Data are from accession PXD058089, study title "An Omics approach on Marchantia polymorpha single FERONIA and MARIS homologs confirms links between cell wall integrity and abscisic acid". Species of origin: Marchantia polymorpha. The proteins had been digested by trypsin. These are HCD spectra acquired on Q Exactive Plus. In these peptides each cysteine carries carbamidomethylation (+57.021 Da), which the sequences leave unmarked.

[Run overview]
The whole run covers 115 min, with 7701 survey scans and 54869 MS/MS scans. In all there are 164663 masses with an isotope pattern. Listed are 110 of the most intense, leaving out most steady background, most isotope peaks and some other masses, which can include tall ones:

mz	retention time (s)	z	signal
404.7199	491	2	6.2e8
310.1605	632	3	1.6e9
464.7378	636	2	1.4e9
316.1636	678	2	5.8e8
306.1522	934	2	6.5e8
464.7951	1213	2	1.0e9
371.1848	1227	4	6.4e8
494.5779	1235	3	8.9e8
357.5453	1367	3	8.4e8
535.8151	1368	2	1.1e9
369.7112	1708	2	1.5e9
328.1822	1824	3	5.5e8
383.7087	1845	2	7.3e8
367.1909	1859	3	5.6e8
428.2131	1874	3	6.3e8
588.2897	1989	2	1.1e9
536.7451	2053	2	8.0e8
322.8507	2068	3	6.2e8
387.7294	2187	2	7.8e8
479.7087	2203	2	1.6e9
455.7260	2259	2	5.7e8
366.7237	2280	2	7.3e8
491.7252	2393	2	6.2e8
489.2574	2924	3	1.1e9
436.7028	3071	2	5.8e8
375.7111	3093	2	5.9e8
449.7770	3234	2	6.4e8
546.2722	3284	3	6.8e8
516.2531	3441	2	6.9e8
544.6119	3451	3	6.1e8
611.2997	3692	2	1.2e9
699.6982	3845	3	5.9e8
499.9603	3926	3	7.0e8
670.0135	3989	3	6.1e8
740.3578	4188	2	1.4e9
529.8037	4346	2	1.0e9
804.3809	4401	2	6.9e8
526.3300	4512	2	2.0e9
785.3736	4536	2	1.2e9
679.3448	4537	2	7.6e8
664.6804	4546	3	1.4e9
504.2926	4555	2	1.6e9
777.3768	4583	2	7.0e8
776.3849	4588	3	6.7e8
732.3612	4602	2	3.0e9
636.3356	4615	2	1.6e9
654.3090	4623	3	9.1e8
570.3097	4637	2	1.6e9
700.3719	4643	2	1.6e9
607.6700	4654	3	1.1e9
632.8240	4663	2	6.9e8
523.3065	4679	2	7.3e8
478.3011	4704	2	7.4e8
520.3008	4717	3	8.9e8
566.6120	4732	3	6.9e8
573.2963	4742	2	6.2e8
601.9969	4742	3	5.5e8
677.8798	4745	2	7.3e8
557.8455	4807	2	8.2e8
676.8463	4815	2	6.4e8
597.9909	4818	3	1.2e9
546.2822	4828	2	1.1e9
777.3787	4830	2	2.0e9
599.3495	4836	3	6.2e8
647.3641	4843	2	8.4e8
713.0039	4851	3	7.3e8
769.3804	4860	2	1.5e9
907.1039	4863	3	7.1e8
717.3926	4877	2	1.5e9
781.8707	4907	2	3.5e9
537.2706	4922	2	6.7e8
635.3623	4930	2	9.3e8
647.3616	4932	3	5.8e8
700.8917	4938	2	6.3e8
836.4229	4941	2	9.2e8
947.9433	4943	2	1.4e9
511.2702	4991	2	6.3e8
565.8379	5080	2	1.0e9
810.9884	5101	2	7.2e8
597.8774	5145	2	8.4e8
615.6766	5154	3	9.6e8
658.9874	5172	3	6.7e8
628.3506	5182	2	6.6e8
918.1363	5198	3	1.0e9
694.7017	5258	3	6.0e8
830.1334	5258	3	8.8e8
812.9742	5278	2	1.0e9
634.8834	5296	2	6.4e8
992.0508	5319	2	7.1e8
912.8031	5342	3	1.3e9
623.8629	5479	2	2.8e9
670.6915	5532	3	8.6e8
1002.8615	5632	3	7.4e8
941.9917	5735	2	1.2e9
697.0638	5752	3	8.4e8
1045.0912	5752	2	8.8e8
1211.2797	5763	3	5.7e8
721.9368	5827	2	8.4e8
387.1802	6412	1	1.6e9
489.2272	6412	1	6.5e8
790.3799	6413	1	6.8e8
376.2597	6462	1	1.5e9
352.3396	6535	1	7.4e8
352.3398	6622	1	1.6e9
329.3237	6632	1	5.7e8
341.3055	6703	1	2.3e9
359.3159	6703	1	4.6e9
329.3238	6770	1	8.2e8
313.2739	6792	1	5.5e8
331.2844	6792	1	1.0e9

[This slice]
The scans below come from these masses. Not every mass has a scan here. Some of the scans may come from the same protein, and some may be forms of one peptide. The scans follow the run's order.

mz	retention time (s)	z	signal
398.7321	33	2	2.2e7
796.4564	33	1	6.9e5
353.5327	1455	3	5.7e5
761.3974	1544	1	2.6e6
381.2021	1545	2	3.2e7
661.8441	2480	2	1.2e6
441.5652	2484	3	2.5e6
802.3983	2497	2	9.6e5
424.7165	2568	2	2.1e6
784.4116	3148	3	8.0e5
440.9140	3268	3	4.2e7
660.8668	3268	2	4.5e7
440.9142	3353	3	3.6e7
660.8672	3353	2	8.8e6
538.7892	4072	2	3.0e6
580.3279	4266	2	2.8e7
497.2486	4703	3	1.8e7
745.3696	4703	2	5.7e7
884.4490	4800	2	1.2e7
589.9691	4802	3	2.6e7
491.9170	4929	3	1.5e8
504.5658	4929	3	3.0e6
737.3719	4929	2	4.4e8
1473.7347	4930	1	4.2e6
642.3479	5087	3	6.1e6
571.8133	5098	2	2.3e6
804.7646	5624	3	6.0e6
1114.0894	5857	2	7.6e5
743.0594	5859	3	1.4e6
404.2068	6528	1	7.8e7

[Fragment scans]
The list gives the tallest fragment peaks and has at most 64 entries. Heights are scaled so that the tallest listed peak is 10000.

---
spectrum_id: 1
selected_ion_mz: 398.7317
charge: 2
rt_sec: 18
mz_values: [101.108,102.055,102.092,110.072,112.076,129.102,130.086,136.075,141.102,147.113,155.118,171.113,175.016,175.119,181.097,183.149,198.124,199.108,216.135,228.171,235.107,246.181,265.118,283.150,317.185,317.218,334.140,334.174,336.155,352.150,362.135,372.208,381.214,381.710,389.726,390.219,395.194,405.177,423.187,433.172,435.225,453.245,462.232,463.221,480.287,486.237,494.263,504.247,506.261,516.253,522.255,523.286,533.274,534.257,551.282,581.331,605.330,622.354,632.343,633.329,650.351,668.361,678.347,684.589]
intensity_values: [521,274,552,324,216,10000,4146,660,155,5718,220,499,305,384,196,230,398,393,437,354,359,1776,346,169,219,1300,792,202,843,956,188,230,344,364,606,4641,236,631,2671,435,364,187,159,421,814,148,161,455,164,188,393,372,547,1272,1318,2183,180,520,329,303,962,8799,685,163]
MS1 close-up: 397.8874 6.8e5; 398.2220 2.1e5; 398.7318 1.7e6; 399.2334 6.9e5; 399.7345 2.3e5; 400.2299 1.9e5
Proposed peptide: KSTYAVK - 99%
Protein: pyridoxal 5'-phosphate synthase (glutamine hydrolyzing) (AXG93_2590s1040, A0A176VQC0)
Assigned peaks: 101.108: a1+, 129.102: y1-H2O+, 130.086: y1-NH3+, 136.075: Imm-Y, 147.113: y1+, 171.113: internal AV, 198.124: b2-H2O+, 199.108: b2-NH3+, 216.135: b2+, 228.171: y2-H2O+, 235.107: internal YA, 246.181: y2+, 265.118: internal TY, 317.185: b3+, 317.218: y3+, 334.140: internal STY-H2O, 334.174: internal YAV, 336.155: internal TYA, 352.150: internal STY, 389.726: precursor-H2O++, 390.219: precursor-NH3++, 423.187: internal STYA, 435.225: internal TYAV, 462.232: b4-H2O+, 463.221: b4-NH3+, 523.286: a5+, 533.274: b5-H2O+, 534.257: b5-NH3+, 551.282: b5+, 581.331: y5+, 622.354: a6+, 632.343: b6-H2O+, 633.329: b6-NH3+, 650.351: b6+, 668.361: y6+

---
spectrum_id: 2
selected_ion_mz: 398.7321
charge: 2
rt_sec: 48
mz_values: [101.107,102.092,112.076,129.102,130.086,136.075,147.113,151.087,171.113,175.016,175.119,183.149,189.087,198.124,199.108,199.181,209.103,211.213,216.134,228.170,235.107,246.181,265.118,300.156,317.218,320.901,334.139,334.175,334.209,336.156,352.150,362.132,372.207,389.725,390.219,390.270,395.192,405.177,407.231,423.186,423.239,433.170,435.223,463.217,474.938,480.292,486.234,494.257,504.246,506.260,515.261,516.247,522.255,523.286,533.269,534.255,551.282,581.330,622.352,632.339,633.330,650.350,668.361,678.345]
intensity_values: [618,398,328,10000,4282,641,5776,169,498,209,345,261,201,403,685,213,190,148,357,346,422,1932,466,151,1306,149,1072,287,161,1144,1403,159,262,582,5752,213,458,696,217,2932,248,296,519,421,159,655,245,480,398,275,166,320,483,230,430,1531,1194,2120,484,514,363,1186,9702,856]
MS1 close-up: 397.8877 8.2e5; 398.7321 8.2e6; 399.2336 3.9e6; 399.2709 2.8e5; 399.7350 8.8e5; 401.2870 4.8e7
The same precursor as scan 1. Recurring here: that scan's b2+, b5+, b6+, y1+, y2+, y3+, y5+ and y6+.
Proposed peptide: KSTYAVK - 99%
Protein: pyridoxal 5'-phosphate synthase (glutamine hydrolyzing) (AXG93_2590s1040, A0A176VQC0)
Assigned peaks: 101.107: a1+, 129.102: y1-H2O+, 130.086: y1-NH3+, 136.075: Imm-Y, 147.113: y1+, 171.113: internal AV, 189.087: internal ST, 198.124: b2-H2O+, 199.108: b2-NH3+, 216.134: b2+, 228.170: y2-H2O+, 235.107: internal YA, 246.181: y2+, 265.118: internal TY, 300.156: b3-NH3+, 317.218: y3+, 334.139: internal STY-H2O, 334.175: internal YAV, 336.156: internal TYA, 352.150: internal STY, 389.725: precursor-H2O++, 390.219: precursor-NH3++, 423.186: internal STYA, 435.223: internal TYAV, 463.217: b4-NH3+, 523.286: a5+, 533.269: b5-H2O+, 534.255: b5-NH3+, 551.282: b5+, 581.330: y5+, 622.352: a6+, 632.339: b6-H2O+, 633.330: b6-NH3+, 650.350: b6+, 668.361: y6+

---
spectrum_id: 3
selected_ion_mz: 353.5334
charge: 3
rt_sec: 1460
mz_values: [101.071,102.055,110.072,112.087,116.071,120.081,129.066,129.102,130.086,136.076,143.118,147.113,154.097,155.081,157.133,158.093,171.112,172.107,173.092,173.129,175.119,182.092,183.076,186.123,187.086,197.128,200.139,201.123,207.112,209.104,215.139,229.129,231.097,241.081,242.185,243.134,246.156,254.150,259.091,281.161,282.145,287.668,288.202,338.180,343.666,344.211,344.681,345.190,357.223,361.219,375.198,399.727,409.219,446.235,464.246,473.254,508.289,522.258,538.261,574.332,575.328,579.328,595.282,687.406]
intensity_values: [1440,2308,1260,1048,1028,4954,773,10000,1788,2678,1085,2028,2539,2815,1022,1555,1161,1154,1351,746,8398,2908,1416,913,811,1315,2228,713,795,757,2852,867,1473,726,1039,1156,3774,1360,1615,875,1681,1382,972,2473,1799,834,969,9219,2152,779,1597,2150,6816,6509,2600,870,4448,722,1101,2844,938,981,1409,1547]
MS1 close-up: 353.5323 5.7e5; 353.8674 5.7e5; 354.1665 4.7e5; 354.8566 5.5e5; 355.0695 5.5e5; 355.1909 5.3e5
Proposed peptide: IEELKAEAR - 99%
Protein: Uncharacterized protein (AXG93_3884s1330, A0A176W9H4)
Assigned peaks: 102.055: Imm-E, 112.087: Imm-R-NH3, 158.093: y1-NH3+, 175.119: y1+, 215.139: a2+, 229.129: y2-NH3+, 243.134: b2+, 246.156: y2+, 287.668: y5++, 344.211: y6++, 375.198: y3+, 399.727: y7-H2O++, 446.235: y4+, 464.246: y8-H2O++, 473.254: y8++, 574.332: y5+

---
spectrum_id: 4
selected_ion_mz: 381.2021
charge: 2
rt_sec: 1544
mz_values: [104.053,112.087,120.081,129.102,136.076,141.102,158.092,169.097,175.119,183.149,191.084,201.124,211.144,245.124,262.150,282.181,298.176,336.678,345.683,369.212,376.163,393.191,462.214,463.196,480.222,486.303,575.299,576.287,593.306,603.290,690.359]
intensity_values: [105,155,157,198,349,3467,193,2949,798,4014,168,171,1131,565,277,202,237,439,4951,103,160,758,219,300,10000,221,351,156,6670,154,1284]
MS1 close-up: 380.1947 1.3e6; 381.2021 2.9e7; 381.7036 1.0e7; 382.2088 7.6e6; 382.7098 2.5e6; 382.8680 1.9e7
Proposed peptide: APISMSR - 99%
Protein: Large ribosomal subunit protein uL15/eL18 domain-containing protein (AXG93_2782s1060, A0A176WTB9)
Assigned peaks: 104.053: Imm-M, 112.087: Imm-R-NH3, 141.102: a2+, 158.092: y1-NH3+, 169.097: b2+, 175.119: y1+, 183.149: internal PI-CO, 201.124: internal IS, 211.144: internal PI, 245.124: y2-NH3+, 262.150: y2+, 282.181: b3+, 298.176: internal PIS, 336.678: y6-H2O++, 345.683: y6++, 369.212: b4+, 376.163: y3-NH3+, 393.191: y3+, 462.214: y4-H2O+, 463.196: y4-NH3+, 480.222: y4+, 575.299: y5-H2O+, 593.306: y5+, 690.359: y6+

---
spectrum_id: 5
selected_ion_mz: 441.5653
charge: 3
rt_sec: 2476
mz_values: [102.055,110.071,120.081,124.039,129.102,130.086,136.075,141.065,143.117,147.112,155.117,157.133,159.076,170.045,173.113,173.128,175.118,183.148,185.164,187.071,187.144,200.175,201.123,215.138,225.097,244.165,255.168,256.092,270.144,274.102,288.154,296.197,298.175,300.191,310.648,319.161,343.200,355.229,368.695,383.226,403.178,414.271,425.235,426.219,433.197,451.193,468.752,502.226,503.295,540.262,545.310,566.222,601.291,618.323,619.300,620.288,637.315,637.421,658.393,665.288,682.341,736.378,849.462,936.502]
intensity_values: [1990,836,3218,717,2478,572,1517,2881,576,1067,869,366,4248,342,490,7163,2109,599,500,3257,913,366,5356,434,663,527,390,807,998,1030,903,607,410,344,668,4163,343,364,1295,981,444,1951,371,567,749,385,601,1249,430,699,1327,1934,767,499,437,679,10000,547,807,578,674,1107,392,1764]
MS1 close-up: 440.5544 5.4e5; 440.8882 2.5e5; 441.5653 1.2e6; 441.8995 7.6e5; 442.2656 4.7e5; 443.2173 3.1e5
Proposed peptide: GESISLVPNHNR - 99%
Protein: Uncharacterized protein (AXG93_3884s1330, A0A176W9H4)
Assigned peaks: 102.055: Imm-E, 110.071: Imm-H, 159.076: a2+, 173.128: internal SI-CO, 175.118: y1+, 187.071: b2+, 201.123: internal SI, 256.092: b3-H2O+, 270.144: internal SIS-H2O, 274.102: b3+, 288.154: internal SIS, 300.191: internal SLV, 310.648: y5-NH3++, 319.161: y5++, 368.695: y6++, 425.235: y7++, 426.219: y3+, 468.752: y8++, 540.262: y4+, 620.288: y5-NH3+, 637.315: y5+, 736.378: y6+, 849.462: y7+, 936.502: y8+

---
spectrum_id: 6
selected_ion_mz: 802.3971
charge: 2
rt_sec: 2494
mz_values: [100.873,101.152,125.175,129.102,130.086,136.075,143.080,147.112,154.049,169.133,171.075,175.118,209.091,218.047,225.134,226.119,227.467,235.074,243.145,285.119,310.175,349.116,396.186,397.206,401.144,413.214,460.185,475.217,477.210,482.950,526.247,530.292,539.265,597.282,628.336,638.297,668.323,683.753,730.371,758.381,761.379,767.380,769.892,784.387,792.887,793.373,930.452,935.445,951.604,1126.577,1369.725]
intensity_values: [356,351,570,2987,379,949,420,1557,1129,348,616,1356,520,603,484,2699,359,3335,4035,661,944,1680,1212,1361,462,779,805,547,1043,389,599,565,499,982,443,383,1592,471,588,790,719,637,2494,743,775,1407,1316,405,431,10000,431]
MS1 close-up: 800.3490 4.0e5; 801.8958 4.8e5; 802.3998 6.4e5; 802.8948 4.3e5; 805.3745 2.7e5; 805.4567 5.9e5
Proposed peptide: unassigned

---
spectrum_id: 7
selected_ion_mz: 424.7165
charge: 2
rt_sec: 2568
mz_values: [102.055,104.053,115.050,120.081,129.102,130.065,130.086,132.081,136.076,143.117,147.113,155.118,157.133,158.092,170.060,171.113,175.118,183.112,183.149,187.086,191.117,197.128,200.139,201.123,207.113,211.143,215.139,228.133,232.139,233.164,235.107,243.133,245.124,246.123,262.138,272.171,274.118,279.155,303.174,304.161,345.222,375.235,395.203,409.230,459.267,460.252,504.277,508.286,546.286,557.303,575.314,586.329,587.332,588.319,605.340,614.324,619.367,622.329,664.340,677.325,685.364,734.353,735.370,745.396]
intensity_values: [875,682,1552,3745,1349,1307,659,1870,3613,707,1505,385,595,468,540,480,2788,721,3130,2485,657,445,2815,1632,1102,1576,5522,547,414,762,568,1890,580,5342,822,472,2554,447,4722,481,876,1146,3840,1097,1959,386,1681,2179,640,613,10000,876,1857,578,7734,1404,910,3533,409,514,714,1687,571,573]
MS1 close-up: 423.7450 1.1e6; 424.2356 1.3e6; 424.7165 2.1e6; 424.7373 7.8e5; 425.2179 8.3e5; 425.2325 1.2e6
Proposed peptide: SWAEISR - 65%; alternatively another sequence or form - 35%
Protein: Uncharacterized protein (AXG93_3884s1330, A0A176W9H4), if the peptide is right
Assigned peaks: 102.055: Imm-E, 158.092: y1-NH3+, 175.118: y1+, 245.124: y2-NH3+, 246.123: a2+, 274.118: b2+, 279.155: y5-H2O++, 375.235: y3+, 504.277: y4+, 557.303: y5-H2O+, 575.314: y5+

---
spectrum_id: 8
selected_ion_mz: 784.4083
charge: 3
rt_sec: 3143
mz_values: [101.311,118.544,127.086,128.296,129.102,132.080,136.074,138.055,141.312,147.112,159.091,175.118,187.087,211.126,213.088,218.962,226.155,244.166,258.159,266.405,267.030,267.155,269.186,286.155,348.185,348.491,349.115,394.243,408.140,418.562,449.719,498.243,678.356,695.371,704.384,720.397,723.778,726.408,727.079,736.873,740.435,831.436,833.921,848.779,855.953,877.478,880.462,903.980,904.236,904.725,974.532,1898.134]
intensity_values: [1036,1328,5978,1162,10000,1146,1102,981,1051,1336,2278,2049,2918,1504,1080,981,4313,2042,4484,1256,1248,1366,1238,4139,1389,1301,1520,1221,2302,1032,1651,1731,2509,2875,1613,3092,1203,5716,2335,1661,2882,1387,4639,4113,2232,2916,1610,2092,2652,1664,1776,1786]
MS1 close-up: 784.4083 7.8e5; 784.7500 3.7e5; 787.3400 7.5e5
Proposed peptide: unassigned

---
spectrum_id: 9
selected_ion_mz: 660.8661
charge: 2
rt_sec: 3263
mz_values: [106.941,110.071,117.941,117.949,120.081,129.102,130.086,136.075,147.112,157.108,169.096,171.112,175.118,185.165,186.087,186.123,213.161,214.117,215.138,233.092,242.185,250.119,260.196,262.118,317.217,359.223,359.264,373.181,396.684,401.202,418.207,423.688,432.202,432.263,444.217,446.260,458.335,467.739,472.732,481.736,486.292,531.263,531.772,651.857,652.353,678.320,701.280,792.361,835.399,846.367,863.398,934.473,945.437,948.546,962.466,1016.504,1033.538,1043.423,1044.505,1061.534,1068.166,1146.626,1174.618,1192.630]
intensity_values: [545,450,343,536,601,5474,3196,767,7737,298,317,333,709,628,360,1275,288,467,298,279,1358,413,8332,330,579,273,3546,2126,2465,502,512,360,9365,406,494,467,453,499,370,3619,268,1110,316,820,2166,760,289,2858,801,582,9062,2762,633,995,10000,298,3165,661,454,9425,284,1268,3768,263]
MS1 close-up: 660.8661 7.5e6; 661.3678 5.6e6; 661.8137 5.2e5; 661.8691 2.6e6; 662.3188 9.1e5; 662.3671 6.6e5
Proposed peptide: RTDASFNAVVLK - 99%
Protein: Large ribosomal subunit protein uL15/eL18 domain-containing protein (AXG93_2782s1060, A0A176WTB9)
Assigned peaks: 120.081: Imm-F, 129.102: y1-H2O+, 130.086: y1-NH3+, 147.112: y1+, 171.112: internal AV, 185.165: internal VL-CO, 186.087: internal NA, 213.161: internal VL, 242.185: y2-H2O+, 260.196: y2+, 262.118: internal FN, 359.264: y3+, 373.181: b3+, 396.684: b7++, 423.688: b8-NH3++, 432.202: b8++, 444.217: b4+, 458.335: y4+, 472.732: b9-H2O++, 481.736: b9++, 651.857: precursor-H2O++, 652.353: precursor-NH3++, 678.320: b6+, 792.361: b7+, 835.399: a8+, 846.367: b8-NH3+, 863.398: b8+, 934.473: a9+, 945.437: b9-NH3+, 948.546: y9+, 962.466: b9+, 1033.538: a10+, 1044.505: b10-NH3+, 1061.534: b10+, 1146.626: a11+, 1174.618: b11+

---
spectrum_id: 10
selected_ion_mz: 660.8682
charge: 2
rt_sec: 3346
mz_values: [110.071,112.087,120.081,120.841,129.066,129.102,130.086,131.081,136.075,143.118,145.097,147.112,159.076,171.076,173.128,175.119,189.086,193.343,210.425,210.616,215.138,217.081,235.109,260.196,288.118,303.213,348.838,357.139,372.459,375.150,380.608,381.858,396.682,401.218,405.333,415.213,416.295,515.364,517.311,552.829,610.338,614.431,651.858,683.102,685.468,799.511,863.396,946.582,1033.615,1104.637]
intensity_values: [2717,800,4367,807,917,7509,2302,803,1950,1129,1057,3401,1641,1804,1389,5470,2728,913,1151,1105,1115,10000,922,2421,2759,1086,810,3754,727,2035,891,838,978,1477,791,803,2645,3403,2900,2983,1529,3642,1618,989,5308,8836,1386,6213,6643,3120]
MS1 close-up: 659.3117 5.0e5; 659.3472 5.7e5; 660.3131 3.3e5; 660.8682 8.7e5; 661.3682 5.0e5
Proposed peptide: TDASFNAVVLKR - 99%
Protein: Large ribosomal subunit protein uL15/eL18 domain-containing protein (AXG93_2782s1060, A0A176WTB9)
Assigned peaks: 112.087: Imm-R-NH3, 120.081: Imm-F, 131.081: internal AS-CO, 159.076: internal AS, 175.119: y1+, 189.086: a2+, 217.081: b2+, 235.109: internal SF, 288.118: b3+, 303.213: y2+, 357.139: b4-H2O+, 375.150: b4+, 416.295: y3+, 515.364: y4+, 517.311: y9++, 552.829: y10++, 610.338: y11++, 614.431: y5+, 651.858: precursor-H2O++, 685.468: y6+, 799.511: y7+, 946.582: y8+, 1033.615: y9+

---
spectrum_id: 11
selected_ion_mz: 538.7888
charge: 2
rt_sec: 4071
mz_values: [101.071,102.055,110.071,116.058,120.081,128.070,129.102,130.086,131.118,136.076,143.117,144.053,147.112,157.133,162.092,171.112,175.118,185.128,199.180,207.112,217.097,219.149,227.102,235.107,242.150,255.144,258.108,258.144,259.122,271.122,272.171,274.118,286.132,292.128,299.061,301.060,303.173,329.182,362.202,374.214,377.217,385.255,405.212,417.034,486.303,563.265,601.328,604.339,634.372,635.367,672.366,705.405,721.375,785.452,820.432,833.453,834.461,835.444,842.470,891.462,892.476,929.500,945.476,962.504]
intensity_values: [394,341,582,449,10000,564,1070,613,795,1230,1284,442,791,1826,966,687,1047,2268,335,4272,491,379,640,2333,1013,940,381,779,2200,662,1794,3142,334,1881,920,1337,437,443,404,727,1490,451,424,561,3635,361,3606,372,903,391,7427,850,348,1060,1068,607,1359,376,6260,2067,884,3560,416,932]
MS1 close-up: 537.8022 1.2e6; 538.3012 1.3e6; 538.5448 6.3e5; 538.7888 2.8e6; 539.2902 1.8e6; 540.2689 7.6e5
Proposed peptide: FSGLADTIPR - 99%
Protein: Uncharacterized protein (AXG93_3884s1330, A0A176W9H4)
Assigned peaks: 120.081: Imm-F, 143.117: internal GL-CO, 157.133: internal LA-CO, 171.112: internal GL, 175.118: y1+, 185.128: internal LA, 207.112: a2+, 217.097: b2-H2O+, 235.107: b2+, 242.150: internal GLA, 255.144: y2-NH3+, 258.144: internal SGL, 272.171: y2+, 274.118: b3-H2O+, 292.128: b3+, 329.182: internal SGLA, 377.217: a4+, 385.255: y3+, 405.212: b4+, 486.303: y4+, 601.328: y5+, 672.366: y6+, 785.452: y7+, 842.470: y8+, 929.500: y9+

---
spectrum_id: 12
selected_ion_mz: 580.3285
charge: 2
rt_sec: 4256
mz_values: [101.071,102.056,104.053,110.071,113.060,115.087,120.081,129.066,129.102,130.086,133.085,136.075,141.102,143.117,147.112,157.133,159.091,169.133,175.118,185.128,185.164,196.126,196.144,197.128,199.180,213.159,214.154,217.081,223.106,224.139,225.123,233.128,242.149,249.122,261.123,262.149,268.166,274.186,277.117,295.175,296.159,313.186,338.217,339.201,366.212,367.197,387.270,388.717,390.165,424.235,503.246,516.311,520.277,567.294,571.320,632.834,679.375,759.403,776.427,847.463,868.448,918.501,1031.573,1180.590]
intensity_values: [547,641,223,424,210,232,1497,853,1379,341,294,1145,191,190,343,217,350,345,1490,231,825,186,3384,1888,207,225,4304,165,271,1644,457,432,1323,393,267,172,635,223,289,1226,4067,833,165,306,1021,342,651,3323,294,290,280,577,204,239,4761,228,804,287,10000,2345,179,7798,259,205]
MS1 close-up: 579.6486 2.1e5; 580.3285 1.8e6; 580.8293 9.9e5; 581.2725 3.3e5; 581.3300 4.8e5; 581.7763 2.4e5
Proposed peptide: QIAAPYELVR - 99%
Protein: pyridoxal 5'-phosphate synthase (glutamine hydrolyzing) (AXG93_2590s1040, A0A176VQC0)
Assigned peaks: 101.071: a1+, 102.056: Imm-E, 136.075: Imm-Y, 157.133: internal IA-CO, 175.118: y1+, 185.128: internal IA, 185.164: internal LV-CO, 213.159: internal LV, 214.154: a2+, 224.139: b2-H2O+, 225.123: b2-NH3+, 233.128: internal PY-CO, 242.149: b2+, 261.123: internal PY, 274.186: y2+, 295.175: b3-H2O+, 296.159: b3-NH3+, 313.186: b3+, 366.212: b4-H2O+, 367.197: b4-NH3+, 387.270: y3+, 388.717: y6++, 390.165: internal PYE, 424.235: y7++, 503.246: internal PYEL, 516.311: y4+, 571.320: precursor-H2O++, 679.375: y5+, 759.403: y6-NH3+, 776.427: y6+, 847.463: y7+, 868.448: b8-H2O+, 918.501: y8+

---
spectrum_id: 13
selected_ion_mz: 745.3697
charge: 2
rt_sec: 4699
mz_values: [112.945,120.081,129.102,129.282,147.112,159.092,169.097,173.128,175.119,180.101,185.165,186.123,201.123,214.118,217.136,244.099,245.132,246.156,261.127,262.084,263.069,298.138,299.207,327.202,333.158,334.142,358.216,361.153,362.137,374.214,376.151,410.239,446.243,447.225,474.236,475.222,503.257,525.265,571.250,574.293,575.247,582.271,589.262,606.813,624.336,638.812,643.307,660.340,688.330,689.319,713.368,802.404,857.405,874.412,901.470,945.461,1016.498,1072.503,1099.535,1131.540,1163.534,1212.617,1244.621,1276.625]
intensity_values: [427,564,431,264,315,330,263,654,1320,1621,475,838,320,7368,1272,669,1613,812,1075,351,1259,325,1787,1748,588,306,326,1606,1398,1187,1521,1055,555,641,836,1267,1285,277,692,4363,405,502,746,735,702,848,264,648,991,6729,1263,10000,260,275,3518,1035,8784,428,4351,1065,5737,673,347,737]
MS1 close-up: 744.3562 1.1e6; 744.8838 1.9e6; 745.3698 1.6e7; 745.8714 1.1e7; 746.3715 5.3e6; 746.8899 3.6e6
Proposed peptide: GGVIM[+15.9949]DVIDAEQAR - 99%
Protein: pyridoxal 5'-phosphate synthase (glutamine hydrolyzing) (AXG93_2590s1040, A0A176VQC0)
Assigned peaks: 175.119: y1+, 186.123: a3+, 214.118: b3+, 246.156: y2+, 261.127: internal IM[+15.9949], 263.069: internal M[+15.9949]D, 299.207: a4+, 327.202: b4+, 362.137: internal M[+15.9949]DV, 374.214: y3+, 376.151: internal IM[+15.9949]D, 410.239: b5-CH4SO+, 446.243: a5+, 474.236: b5+, 475.222: internal VIM[+15.9949]D, 503.257: y4+, 525.265: b6-CH4SO+, 571.250: b6-H2O+, 574.293: y5+, 582.271: y10++, 589.262: b6+, 606.813: y11-CH4SO++, 624.336: b7-CH4SO+, 638.812: y11++, 660.340: a7+, 688.330: b7+, 689.319: y6+, 713.368: precursor-CH4SO++, 802.404: y7+, 901.470: y8+, 1016.498: y9+, 1099.535: y10-CH4SO+, 1163.534: y10+, 1212.617: y11-CH4SO+, 1276.625: y11+

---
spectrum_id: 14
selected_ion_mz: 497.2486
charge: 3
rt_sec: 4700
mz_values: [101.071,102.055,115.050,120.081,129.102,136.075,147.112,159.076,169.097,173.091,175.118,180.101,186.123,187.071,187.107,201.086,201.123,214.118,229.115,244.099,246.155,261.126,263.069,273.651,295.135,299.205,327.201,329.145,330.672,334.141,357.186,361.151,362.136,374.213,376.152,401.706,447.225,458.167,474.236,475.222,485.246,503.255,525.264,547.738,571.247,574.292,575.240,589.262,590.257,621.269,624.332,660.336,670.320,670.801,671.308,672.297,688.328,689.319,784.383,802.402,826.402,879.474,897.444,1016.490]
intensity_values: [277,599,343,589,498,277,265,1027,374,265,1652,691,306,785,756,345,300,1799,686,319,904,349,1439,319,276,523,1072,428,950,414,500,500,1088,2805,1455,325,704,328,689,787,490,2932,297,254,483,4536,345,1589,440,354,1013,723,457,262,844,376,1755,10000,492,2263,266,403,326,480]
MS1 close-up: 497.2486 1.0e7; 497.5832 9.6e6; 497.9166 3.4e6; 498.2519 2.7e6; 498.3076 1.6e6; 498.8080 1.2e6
Same neutral mass as scan 13, in a different charge state and at about the same time. Recurring here: that scan's y1+, y2+, y3+, y4+, y5+, y6+, y7+ and y9+.
Proposed peptide: GGVIM[+15.9949]DVIDAEQAR - 99%
Protein: pyridoxal 5'-phosphate synthase (glutamine hydrolyzing) (AXG93_2590s1040, A0A176VQC0)
Assigned peaks: 101.071: Imm-Q, 102.055: Imm-E, 115.050: b2+, 159.076: internal DA-CO, 173.091: internal AE-CO, 175.118: y1+, 186.123: a3+, 187.071: internal DA, 201.086: internal AE, 214.118: b3+, 246.155: y2+, 261.126: internal IM[+15.9949], 263.069: internal M[+15.9949]D, 299.205: a4+, 327.201: b4+, 329.145: internal AEQ, 357.186: y3-NH3+, 362.136: internal M[+15.9949]DV, 374.213: y3+, 376.152: internal IM[+15.9949]D, 401.706: y7++, 474.236: b5+, 475.222: internal VIM[+15.9949]D, 485.246: y4-H2O+, 503.255: y4+, 525.264: b6-CH4SO+, 571.247: b6-H2O+, 574.292: y5+, 589.262: b6+, 624.332: b7-CH4SO+, 660.336: a7+, 670.320: b7-H2O+, 671.308: y6-H2O+, 672.297: y6-NH3+, 688.328: b7+, 689.319: y6+, 802.402: y7+, 1016.490: y9+

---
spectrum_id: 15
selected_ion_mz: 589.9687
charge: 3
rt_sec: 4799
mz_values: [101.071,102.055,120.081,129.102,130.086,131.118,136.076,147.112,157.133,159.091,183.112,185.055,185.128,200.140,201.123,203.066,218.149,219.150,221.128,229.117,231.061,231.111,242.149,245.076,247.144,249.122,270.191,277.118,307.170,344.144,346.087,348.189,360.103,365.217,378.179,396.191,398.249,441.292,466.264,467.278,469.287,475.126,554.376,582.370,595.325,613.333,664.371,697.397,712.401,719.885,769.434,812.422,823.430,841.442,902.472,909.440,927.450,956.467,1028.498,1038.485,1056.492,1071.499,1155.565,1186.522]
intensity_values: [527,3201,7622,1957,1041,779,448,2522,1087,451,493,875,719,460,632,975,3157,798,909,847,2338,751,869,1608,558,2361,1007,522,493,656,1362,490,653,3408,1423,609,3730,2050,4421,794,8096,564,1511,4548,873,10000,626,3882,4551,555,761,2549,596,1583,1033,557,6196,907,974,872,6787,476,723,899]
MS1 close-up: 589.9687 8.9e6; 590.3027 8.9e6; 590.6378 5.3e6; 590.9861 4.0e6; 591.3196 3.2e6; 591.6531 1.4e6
Proposed peptide: RLQALDDDEVFTFAK - 99%
Protein: pyridoxal 5'-phosphate synthase (glutamine hydrolyzing) (AXG93_2590s1040, A0A176VQC0)
Assigned peaks: 101.071: Imm-Q, 102.055: Imm-E, 120.081: Imm-F, 129.102: y1-H2O+, 130.086: y1-NH3+, 147.112: y1+, 157.133: internal AL-CO, 183.112: y3++, 185.128: internal AL, 200.140: y2-H2O+, 201.123: y2-NH3+, 203.066: internal DD-CO, 218.149: y2+, 219.150: internal VF-CO, 221.128: internal FT-CO, 229.117: internal LD, 231.061: internal DD, 231.111: internal FT-H2O, 242.149: internal LQ, 245.076: internal DE, 247.144: internal VF, 249.122: internal FT, 270.191: b2+, 307.170: y5++, 344.144: internal LDD, 346.087: internal DDD, 348.189: y3-NH3+, 360.103: internal DDE, 365.217: y3+, 378.179: internal FTF-H2O, 396.191: internal FTF, 398.249: b3+, 441.292: a4+, 466.264: y4+, 469.287: b4+, 475.126: internal DDDE, 554.376: a5+, 582.370: b5+, 595.325: y5-H2O+, 613.333: y5+, 697.397: b6+, 712.401: y6+, 812.422: b7+, 823.430: y7-H2O+, 841.442: y7+, 909.440: b8-H2O+, 927.450: b8+, 956.467: y8+, 1028.498: a9+, 1038.485: b9-H2O+, 1056.492: b9+, 1071.499: y9+, 1155.565: b10+, 1186.522: y10+

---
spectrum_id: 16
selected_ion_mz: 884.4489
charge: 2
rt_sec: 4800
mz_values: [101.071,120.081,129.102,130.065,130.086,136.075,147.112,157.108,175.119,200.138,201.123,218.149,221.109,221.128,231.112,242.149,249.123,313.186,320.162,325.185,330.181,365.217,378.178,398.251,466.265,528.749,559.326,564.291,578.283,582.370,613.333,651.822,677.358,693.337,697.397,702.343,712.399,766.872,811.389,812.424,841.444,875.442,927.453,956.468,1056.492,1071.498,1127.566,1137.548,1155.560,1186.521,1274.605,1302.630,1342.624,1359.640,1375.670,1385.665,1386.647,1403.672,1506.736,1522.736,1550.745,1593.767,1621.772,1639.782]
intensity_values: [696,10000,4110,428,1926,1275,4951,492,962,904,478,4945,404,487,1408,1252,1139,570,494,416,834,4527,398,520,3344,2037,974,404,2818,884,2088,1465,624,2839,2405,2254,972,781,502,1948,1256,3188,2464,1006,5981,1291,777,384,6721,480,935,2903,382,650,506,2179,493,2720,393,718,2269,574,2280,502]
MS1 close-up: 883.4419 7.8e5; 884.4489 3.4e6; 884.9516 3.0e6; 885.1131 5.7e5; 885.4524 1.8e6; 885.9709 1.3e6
Same neutral mass as scan 15, at another charge and at about the same time. Shared peaks include that scan's y3+, y4+, y5+, y6+, y7+, y8+, y9+ and y10+.
Proposed peptide: RLQALDDDEVFTFAK - 99%
Protein: pyridoxal 5'-phosphate synthase (glutamine hydrolyzing) (AXG93_2590s1040, A0A176VQC0)
Assigned peaks: 101.071: Imm-Q, 120.081: Imm-F, 129.102: y1-H2O+, 130.086: y1-NH3+, 147.112: y1+, 200.138: y2-H2O+, 201.123: y2-NH3+, 218.149: y2+, 221.128: internal FT-CO, 231.112: internal FT-H2O, 242.149: internal LQ, 249.123: internal FT, 313.186: internal LQA, 320.162: internal TFA, 365.217: y3+, 398.251: b3+, 466.265: y4+, 528.749: b9++, 578.283: b10++, 582.370: b5+, 613.333: y5+, 651.822: b11++, 693.337: b12-H2O++, 697.397: b6+, 702.343: b12++, 712.399: y6+, 766.872: b13-H2O++, 811.389: b14++, 812.424: b7+, 841.444: y7+, 875.442: precursor-H2O++, 927.453: b8+, 956.468: y8+, 1056.492: b9+, 1071.498: y9+, 1127.566: a10+, 1137.548: b10-H2O+, 1155.560: b10+, 1186.521: y10+, 1302.630: b11+, 1385.665: b12-H2O+, 1386.647: b12-NH3+, 1403.672: b12+, 1550.745: b13+, 1593.767: y14-H2O+, 1621.772: b14+

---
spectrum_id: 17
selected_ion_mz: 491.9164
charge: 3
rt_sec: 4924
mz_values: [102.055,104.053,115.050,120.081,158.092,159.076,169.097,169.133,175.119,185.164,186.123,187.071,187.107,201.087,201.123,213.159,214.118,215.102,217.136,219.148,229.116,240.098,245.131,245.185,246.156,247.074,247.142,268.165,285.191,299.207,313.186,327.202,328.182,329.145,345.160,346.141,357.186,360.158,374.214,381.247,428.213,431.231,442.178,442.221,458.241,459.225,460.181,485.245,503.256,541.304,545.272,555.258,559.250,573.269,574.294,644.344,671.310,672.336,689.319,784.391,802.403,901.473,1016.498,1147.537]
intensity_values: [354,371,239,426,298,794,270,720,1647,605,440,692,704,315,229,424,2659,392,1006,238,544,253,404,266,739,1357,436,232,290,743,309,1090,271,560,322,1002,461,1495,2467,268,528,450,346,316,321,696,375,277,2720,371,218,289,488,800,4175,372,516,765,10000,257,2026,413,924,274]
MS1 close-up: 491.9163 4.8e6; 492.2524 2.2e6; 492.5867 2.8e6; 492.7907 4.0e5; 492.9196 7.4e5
Against scan 14, this peptide measures about 16.00 Da lighter. The peaks in common include that scan's y1+, y2+, y3+, y4+, y5+, y6+, y7+ and y9+. Moved by the same mass: that scan's b5+ to 458.241, b6+ to 573.269, b7+ to 672.336.
Proposed peptide: GGVIMDVIDAEQAR - 99%
Protein: pyridoxal 5'-phosphate synthase (glutamine hydrolyzing) (AXG93_2590s1040, A0A176VQC0)
Assigned peaks: 102.055: Imm-E, 104.053: Imm-M, 115.050: b2+, 158.092: y1-NH3+, 159.076: internal DA-CO, 175.119: y1+, 185.164: internal VI-CO, 186.123: a3+, 187.071: internal DA, 187.107: internal DV-CO, 201.087: internal AE, 201.123: internal ID-CO, 213.159: internal VI, 214.118: b3+, 215.102: internal DV, 217.136: internal IM-CO, 229.116: internal ID, 245.131: internal IM, 246.156: y2+, 247.074: internal MD, 299.207: a4+, 327.202: b4+, 329.145: internal AEQ, 345.160: y6++, 346.141: internal MDV, 357.186: y3-NH3+, 360.158: internal IMD, 374.214: y3+, 458.241: b5+, 459.225: internal VIMD, 485.245: y4-H2O+, 503.256: y4+, 545.272: a6+, 555.258: b6-H2O+, 573.269: b6+, 574.294: y5+, 644.344: a7+, 671.310: y6-H2O+, 672.336: b7+, 689.319: y6+, 784.391: y7-H2O+, 802.403: y7+, 901.473: y8+, 1016.498: y9+, 1147.537: y10+

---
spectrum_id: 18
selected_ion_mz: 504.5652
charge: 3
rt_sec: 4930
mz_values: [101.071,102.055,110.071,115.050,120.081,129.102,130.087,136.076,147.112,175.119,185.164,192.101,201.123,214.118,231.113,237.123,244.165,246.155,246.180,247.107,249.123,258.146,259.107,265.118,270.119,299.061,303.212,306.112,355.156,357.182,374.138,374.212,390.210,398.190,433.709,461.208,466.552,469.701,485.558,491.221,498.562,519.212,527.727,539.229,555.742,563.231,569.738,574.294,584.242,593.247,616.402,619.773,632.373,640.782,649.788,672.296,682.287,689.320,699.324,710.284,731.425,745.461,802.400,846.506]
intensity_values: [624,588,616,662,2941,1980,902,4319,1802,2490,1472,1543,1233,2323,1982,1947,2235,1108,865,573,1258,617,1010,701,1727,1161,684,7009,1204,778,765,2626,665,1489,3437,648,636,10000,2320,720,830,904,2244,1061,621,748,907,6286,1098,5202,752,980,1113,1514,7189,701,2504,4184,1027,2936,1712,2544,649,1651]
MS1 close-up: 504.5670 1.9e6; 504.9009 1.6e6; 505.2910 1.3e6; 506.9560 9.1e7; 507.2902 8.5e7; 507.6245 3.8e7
Compared with scan 17, the neutral mass is about 37.95 Da heavier. Shared peaks include scan 17's b2+, b3+, y1+, y2+, y3+, y5+, y6+ and y7+. Shifted by that mass: scan 17's b7+ to 710.284.
Proposed peptide: GGVIMDVIDAEQAR with a calcium ion in place of two protons (+37.947 Da); the site is not settled - 90%
Protein: pyridoxal 5'-phosphate synthase (glutamine hydrolyzing) (AXG93_2590s1040, A0A176VQC0)
Assigned peaks: 101.071: Imm-Q, 102.055: Imm-E, 115.050: b2+, 175.119: y1+, 214.118: b3+, 246.155: y2+, 374.212: y3+, 466.552: y12+++, 485.558: y13+++, 498.562: precursor-H2O+++, 519.212: y9-NH3++, 527.727: y9++, 574.294: y5+, 584.242: y10-H2O++, 593.247: y10++, 640.782: y11-H2O++, 649.788: y11++, 672.296: y6-NH3+, 682.287: a7+, 689.320: y6+, 699.324: y12++, 710.284: b7+, 802.400: y7+

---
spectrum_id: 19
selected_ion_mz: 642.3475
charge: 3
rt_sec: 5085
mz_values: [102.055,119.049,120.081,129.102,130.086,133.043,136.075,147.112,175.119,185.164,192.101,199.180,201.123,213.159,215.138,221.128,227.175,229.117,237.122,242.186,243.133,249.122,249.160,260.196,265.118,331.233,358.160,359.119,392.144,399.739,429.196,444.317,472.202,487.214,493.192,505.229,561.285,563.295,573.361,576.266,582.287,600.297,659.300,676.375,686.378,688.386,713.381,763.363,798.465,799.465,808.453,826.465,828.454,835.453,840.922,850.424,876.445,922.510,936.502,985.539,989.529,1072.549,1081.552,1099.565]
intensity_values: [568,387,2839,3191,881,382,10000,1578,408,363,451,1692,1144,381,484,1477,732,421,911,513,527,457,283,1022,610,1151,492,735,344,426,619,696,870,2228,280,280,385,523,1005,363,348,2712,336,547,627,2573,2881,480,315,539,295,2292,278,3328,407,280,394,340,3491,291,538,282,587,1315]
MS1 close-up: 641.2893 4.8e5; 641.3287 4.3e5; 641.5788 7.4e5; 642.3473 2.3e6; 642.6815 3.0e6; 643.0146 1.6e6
Proposed peptide: ILKN[+0.9840]GGEIYTFDELALK - 90%
Protein: Large ribosomal subunit protein uL15/eL18 domain-containing protein (AXG93_2782s1060, A0A176WTB9)
Assigned peaks: 102.055: Imm-E, 120.081: Imm-F, 129.102: y1-H2O+, 130.086: y1-NH3+, 136.075: Imm-Y, 147.112: y1+, 199.180: a2+, 215.138: internal EI-CO, 221.128: internal TF-CO, 227.175: b2+, 237.122: internal YT-CO, 242.186: y2-H2O+, 243.133: internal EI, 249.122: internal TF, 260.196: y2+, 265.118: internal YT, 331.233: y3+, 358.160: internal DEL, 359.119: internal N[+0.9840]GGE, 392.144: internal FDE, 429.196: internal DELA, 444.317: y4+, 493.192: internal TFDE, 505.229: internal FDEL, 573.361: y5+, 688.386: y6+, 713.381: b7+, 798.465: a8+, 808.453: b8-H2O+, 826.465: b8+, 835.453: y7+, 840.922: y15-H2O++, 936.502: y8+, 989.529: b9+, 1081.552: y9-H2O+, 1099.565: y9+

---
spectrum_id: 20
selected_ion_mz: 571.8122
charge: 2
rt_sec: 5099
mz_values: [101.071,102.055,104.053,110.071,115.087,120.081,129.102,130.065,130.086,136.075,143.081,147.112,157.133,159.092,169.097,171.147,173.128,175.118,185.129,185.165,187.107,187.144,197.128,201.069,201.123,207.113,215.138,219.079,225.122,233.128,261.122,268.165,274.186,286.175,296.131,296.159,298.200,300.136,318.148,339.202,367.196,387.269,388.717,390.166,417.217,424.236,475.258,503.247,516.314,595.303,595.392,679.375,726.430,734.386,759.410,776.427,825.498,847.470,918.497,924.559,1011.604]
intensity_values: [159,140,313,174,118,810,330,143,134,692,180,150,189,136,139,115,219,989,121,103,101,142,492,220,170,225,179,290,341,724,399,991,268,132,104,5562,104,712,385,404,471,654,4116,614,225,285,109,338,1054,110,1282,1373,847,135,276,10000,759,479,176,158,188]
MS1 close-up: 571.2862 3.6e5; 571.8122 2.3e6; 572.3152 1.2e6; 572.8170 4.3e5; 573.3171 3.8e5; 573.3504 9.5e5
Against scan 12, this peptide measures about 17.03 Da lighter. The peaks in common include that scan's y3+, y4+, y5+, y6+, y6++, y7+, y7++ and y8+. Shifted by that mass: that scan's b2+ to 225.122, b3+ to 296.159.
Proposed peptide: [-17.0265]-QIAAPYELVR - 99%
Protein: pyridoxal 5'-phosphate synthase (glutamine hydrolyzing) (AXG93_2590s1040, A0A176VQC0)
Assigned peaks: 101.071: Imm-Q, 102.055: Imm-E, 115.087: internal AA-CO, 136.075: Imm-Y, 143.081: internal AA, 157.133: internal IA-CO, 169.097: internal AP, 175.118: y1+, 185.129: internal IA, 197.128: a2+, 207.113: b2-H2O+, 225.122: b2+, 233.128: internal PY-CO, 261.122: internal PY, 268.165: a3+, 274.186: y2+, 296.159: b3+, 339.202: a4+, 367.196: b4+, 387.269: y3+, 388.717: y6++, 390.166: internal PYE, 424.236: y7++, 503.247: internal PYEL, 516.314: y4+, 679.375: y5+, 776.427: y6+, 847.470: y7+, 918.497: y8+

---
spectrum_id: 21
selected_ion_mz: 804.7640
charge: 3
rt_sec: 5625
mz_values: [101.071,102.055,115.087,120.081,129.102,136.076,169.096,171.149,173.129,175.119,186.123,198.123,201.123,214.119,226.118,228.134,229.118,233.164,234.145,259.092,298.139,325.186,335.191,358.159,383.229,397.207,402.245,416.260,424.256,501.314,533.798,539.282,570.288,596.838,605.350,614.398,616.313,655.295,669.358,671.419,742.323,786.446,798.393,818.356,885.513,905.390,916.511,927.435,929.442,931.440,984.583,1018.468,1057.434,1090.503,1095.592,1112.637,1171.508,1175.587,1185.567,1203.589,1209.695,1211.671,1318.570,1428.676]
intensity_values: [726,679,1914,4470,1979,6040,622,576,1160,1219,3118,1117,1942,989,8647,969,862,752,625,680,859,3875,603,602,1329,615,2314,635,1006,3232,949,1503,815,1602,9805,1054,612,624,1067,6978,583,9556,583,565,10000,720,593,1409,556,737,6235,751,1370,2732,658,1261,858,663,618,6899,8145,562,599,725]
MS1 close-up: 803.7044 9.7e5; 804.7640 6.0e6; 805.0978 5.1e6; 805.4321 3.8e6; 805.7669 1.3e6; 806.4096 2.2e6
Proposed peptide: GKSPAEVEEYLPQVVDGIVGGIR - 99%
Protein: GDSL esterase/lipase (AXG93_3891s1050, A0A176WNY5)
Assigned peaks: 101.071: Imm-Q, 102.055: Imm-E, 136.076: Imm-Y, 169.096: b2-NH3+, 175.119: y1+, 186.123: b2+, 198.123: internal PQ-CO, 201.123: internal EV-CO, 214.119: internal VGG, 226.118: internal PQ, 228.134: internal QV, 229.118: internal EV, 259.092: internal EE, 298.139: internal PAE, 325.186: internal PQV, 358.159: internal EVE, 397.207: internal PAEV, 402.245: y4+, 424.256: internal PQVV, 501.314: y5+, 539.282: internal PQVVD, 570.288: b6+, 596.838: y12-NH3++, 605.350: y12++, 614.398: y6+, 655.295: internal PAEVEE, 669.358: b7+, 671.419: y7+, 786.446: y8+, 798.393: b8+, 885.513: y9+, 927.435: b9+, 984.583: y10+, 1090.503: b10+, 1112.637: y11+, 1175.587: a11+, 1185.567: b11-H2O+, 1203.589: b11+, 1209.695: y12+

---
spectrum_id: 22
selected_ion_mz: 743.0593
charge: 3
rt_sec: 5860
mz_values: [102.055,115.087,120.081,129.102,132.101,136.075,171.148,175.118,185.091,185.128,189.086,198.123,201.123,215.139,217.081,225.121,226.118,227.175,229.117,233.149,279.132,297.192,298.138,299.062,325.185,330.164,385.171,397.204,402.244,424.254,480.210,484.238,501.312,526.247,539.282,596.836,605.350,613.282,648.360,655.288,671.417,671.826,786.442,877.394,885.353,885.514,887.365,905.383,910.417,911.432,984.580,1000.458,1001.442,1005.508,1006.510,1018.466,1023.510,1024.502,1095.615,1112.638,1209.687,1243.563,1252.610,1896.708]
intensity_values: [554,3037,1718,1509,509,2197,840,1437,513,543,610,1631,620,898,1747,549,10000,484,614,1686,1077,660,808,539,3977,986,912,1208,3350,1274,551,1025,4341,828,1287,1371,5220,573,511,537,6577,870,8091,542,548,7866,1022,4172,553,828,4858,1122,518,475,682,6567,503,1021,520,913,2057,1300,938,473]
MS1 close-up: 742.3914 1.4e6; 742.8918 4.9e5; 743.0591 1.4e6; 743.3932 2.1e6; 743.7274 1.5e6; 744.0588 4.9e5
Compared with scan 21, this peptide measures about 185.11 Da lighter. Recurring here: scan 21's y5+, y7+, y8+, y9+, y10+, y11+, y12+ and y12++. Shifted by that mass: that scan's b6+ to 385.171 (b4+ here), b7+ to 484.238 (b5+ here), b8+ to 613.282 (b6+ here), b10+ to 905.383 (b8+ here), b11+ to 1018.466 (b9+ here).
Proposed peptide: SPAEVEEYLPQVVDGIVGGIR - 99%
Protein: GDSL esterase/lipase (AXG93_3891s1050, A0A176WNY5)
Assigned peaks: 102.055: Imm-E, 136.075: Imm-Y, 175.118: y1+, 185.091: b2+, 198.123: internal PQ-CO, 201.123: internal EV-CO, 226.118: internal PQ, 229.117: internal EV, 298.138: internal PAE, 325.185: internal PQV, 385.171: b4+, 397.204: internal PAEV, 402.244: y4+, 424.254: internal PQVV, 484.238: b5+, 501.312: y5+, 526.247: internal PAEVE, 539.282: internal PQVVD, 596.836: y12-NH3++, 605.350: y12++, 613.282: b6+, 655.288: internal PAEVEE, 671.417: y7+, 786.442: y8+, 877.394: a8+, 885.514: y9+, 887.365: b8-H2O+, 905.383: b8+, 984.580: y10+, 1000.458: b9-H2O+, 1018.466: b9+, 1095.615: y11-NH3+, 1112.638: y11+, 1209.687: y12+, 1243.563: b11+

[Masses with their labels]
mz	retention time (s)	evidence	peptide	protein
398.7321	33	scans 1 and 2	KSTYAVK	pyridoxal 5'-phosphate synthase (glutamine hydrolyzing) (A0A176VQC0)
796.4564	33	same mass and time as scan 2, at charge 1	KSTYAVK	pyridoxal 5'-phosphate synthase (glutamine hydrolyzing) (A0A176VQC0)
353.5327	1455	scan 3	IEELKAEAR	Uncharacterized protein (A0A176W9H4)
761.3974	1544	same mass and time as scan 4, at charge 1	APISMSR	Large ribosomal subunit protein uL15/eL18 domain-containing protein (A0A176WTB9)
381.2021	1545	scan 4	APISMSR	Large ribosomal subunit protein uL15/eL18 domain-containing protein (A0A176WTB9)
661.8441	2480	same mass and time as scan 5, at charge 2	GESISLVPNHNR	Uncharacterized protein (A0A176W9H4)
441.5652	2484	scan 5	GESISLVPNHNR	Uncharacterized protein (A0A176W9H4)
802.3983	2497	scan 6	unlabelled	-
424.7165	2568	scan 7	SWAEISR (uncertain)	Uncharacterized protein (A0A176W9H4), if the peptide is right
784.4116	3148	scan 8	unlabelled	-
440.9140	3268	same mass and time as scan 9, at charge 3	RTDASFNAVVLK	Large ribosomal subunit protein uL15/eL18 domain-containing protein (A0A176WTB9)
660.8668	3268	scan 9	RTDASFNAVVLK	Large ribosomal subunit protein uL15/eL18 domain-containing protein (A0A176WTB9)
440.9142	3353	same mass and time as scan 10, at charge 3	TDASFNAVVLKR	Large ribosomal subunit protein uL15/eL18 domain-containing protein (A0A176WTB9)
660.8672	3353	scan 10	TDASFNAVVLKR	Large ribosomal subunit protein uL15/eL18 domain-containing protein (A0A176WTB9)
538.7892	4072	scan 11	FSGLADTIPR	Uncharacterized protein (A0A176W9H4)
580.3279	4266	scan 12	QIAAPYELVR	pyridoxal 5'-phosphate synthase (glutamine hydrolyzing) (A0A176VQC0)
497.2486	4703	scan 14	GGVIM[+15.9949]DVIDAEQAR	pyridoxal 5'-phosphate synthase (glutamine hydrolyzing) (A0A176VQC0)
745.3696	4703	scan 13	GGVIM[+15.9949]DVIDAEQAR	pyridoxal 5'-phosphate synthase (glutamine hydrolyzing) (A0A176VQC0)
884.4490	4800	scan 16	RLQALDDDEVFTFAK	pyridoxal 5'-phosphate synthase (glutamine hydrolyzing) (A0A176VQC0)
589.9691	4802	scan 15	RLQALDDDEVFTFAK	pyridoxal 5'-phosphate synthase (glutamine hydrolyzing) (A0A176VQC0)
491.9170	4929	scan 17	GGVIMDVIDAEQAR	pyridoxal 5'-phosphate synthase (glutamine hydrolyzing) (A0A176VQC0)
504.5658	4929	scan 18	GGVIMDVIDAEQAR with a calcium ion in place of two protons (+37.947 Da) (unlocalised)	pyridoxal 5'-phosphate synthase (glutamine hydrolyzing) (A0A176VQC0)
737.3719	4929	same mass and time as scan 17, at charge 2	GGVIMDVIDAEQAR	pyridoxal 5'-phosphate synthase (glutamine hydrolyzing) (A0A176VQC0)
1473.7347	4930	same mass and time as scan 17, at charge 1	GGVIMDVIDAEQAR	pyridoxal 5'-phosphate synthase (glutamine hydrolyzing) (A0A176VQC0)
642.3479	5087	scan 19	ILKN[+0.9840]GGEIYTFDELALK	Large ribosomal subunit protein uL15/eL18 domain-containing protein (A0A176WTB9)
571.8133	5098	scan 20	[-17.0265]-QIAAPYELVR	pyridoxal 5'-phosphate synthase (glutamine hydrolyzing) (A0A176VQC0)
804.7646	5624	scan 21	GKSPAEVEEYLPQVVDGIVGGIR	GDSL esterase/lipase (A0A176WNY5)
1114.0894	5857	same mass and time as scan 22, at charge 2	SPAEVEEYLPQVVDGIVGGIR	GDSL esterase/lipase (A0A176WNY5)
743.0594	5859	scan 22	SPAEVEEYLPQVVDGIVGGIR	GDSL esterase/lipase (A0A176WNY5)
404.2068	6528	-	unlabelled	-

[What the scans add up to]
- Scans 1, 2, 12, 13, 14, 15, 16, 17, 18 and 20: 4 peptides of pyridoxal 5'-phosphate synthase (glutamine hydrolyzing) (AXG93_2590s1040, A0A176VQC0). These scans cover residues 20-26, 35-48 and 189-213 of its 383 residues.
- Scans 3, 5 and 11: 3 peptides of Uncharacterized protein (AXG93_3884s1330, A0A176W9H4). These scans cover residues 129-138, 192-203 and 242-250 of its 440 residues. Scan 7 may belong here too.
- Scans 4, 9, 10 and 19: 4 peptides of Large ribosomal subunit protein uL15/eL18 domain-containing protein (AXG93_2782s1060, A0A176WTB9). These scans cover residues 68-80, 89-95 and 141-157 of its 216 residues.
- Scans 21 and 22: 2 peptides of GDSL esterase/lipase (AXG93_3891s1050, A0A176WNY5). These scans cover residues 228-250 of its 429 residues.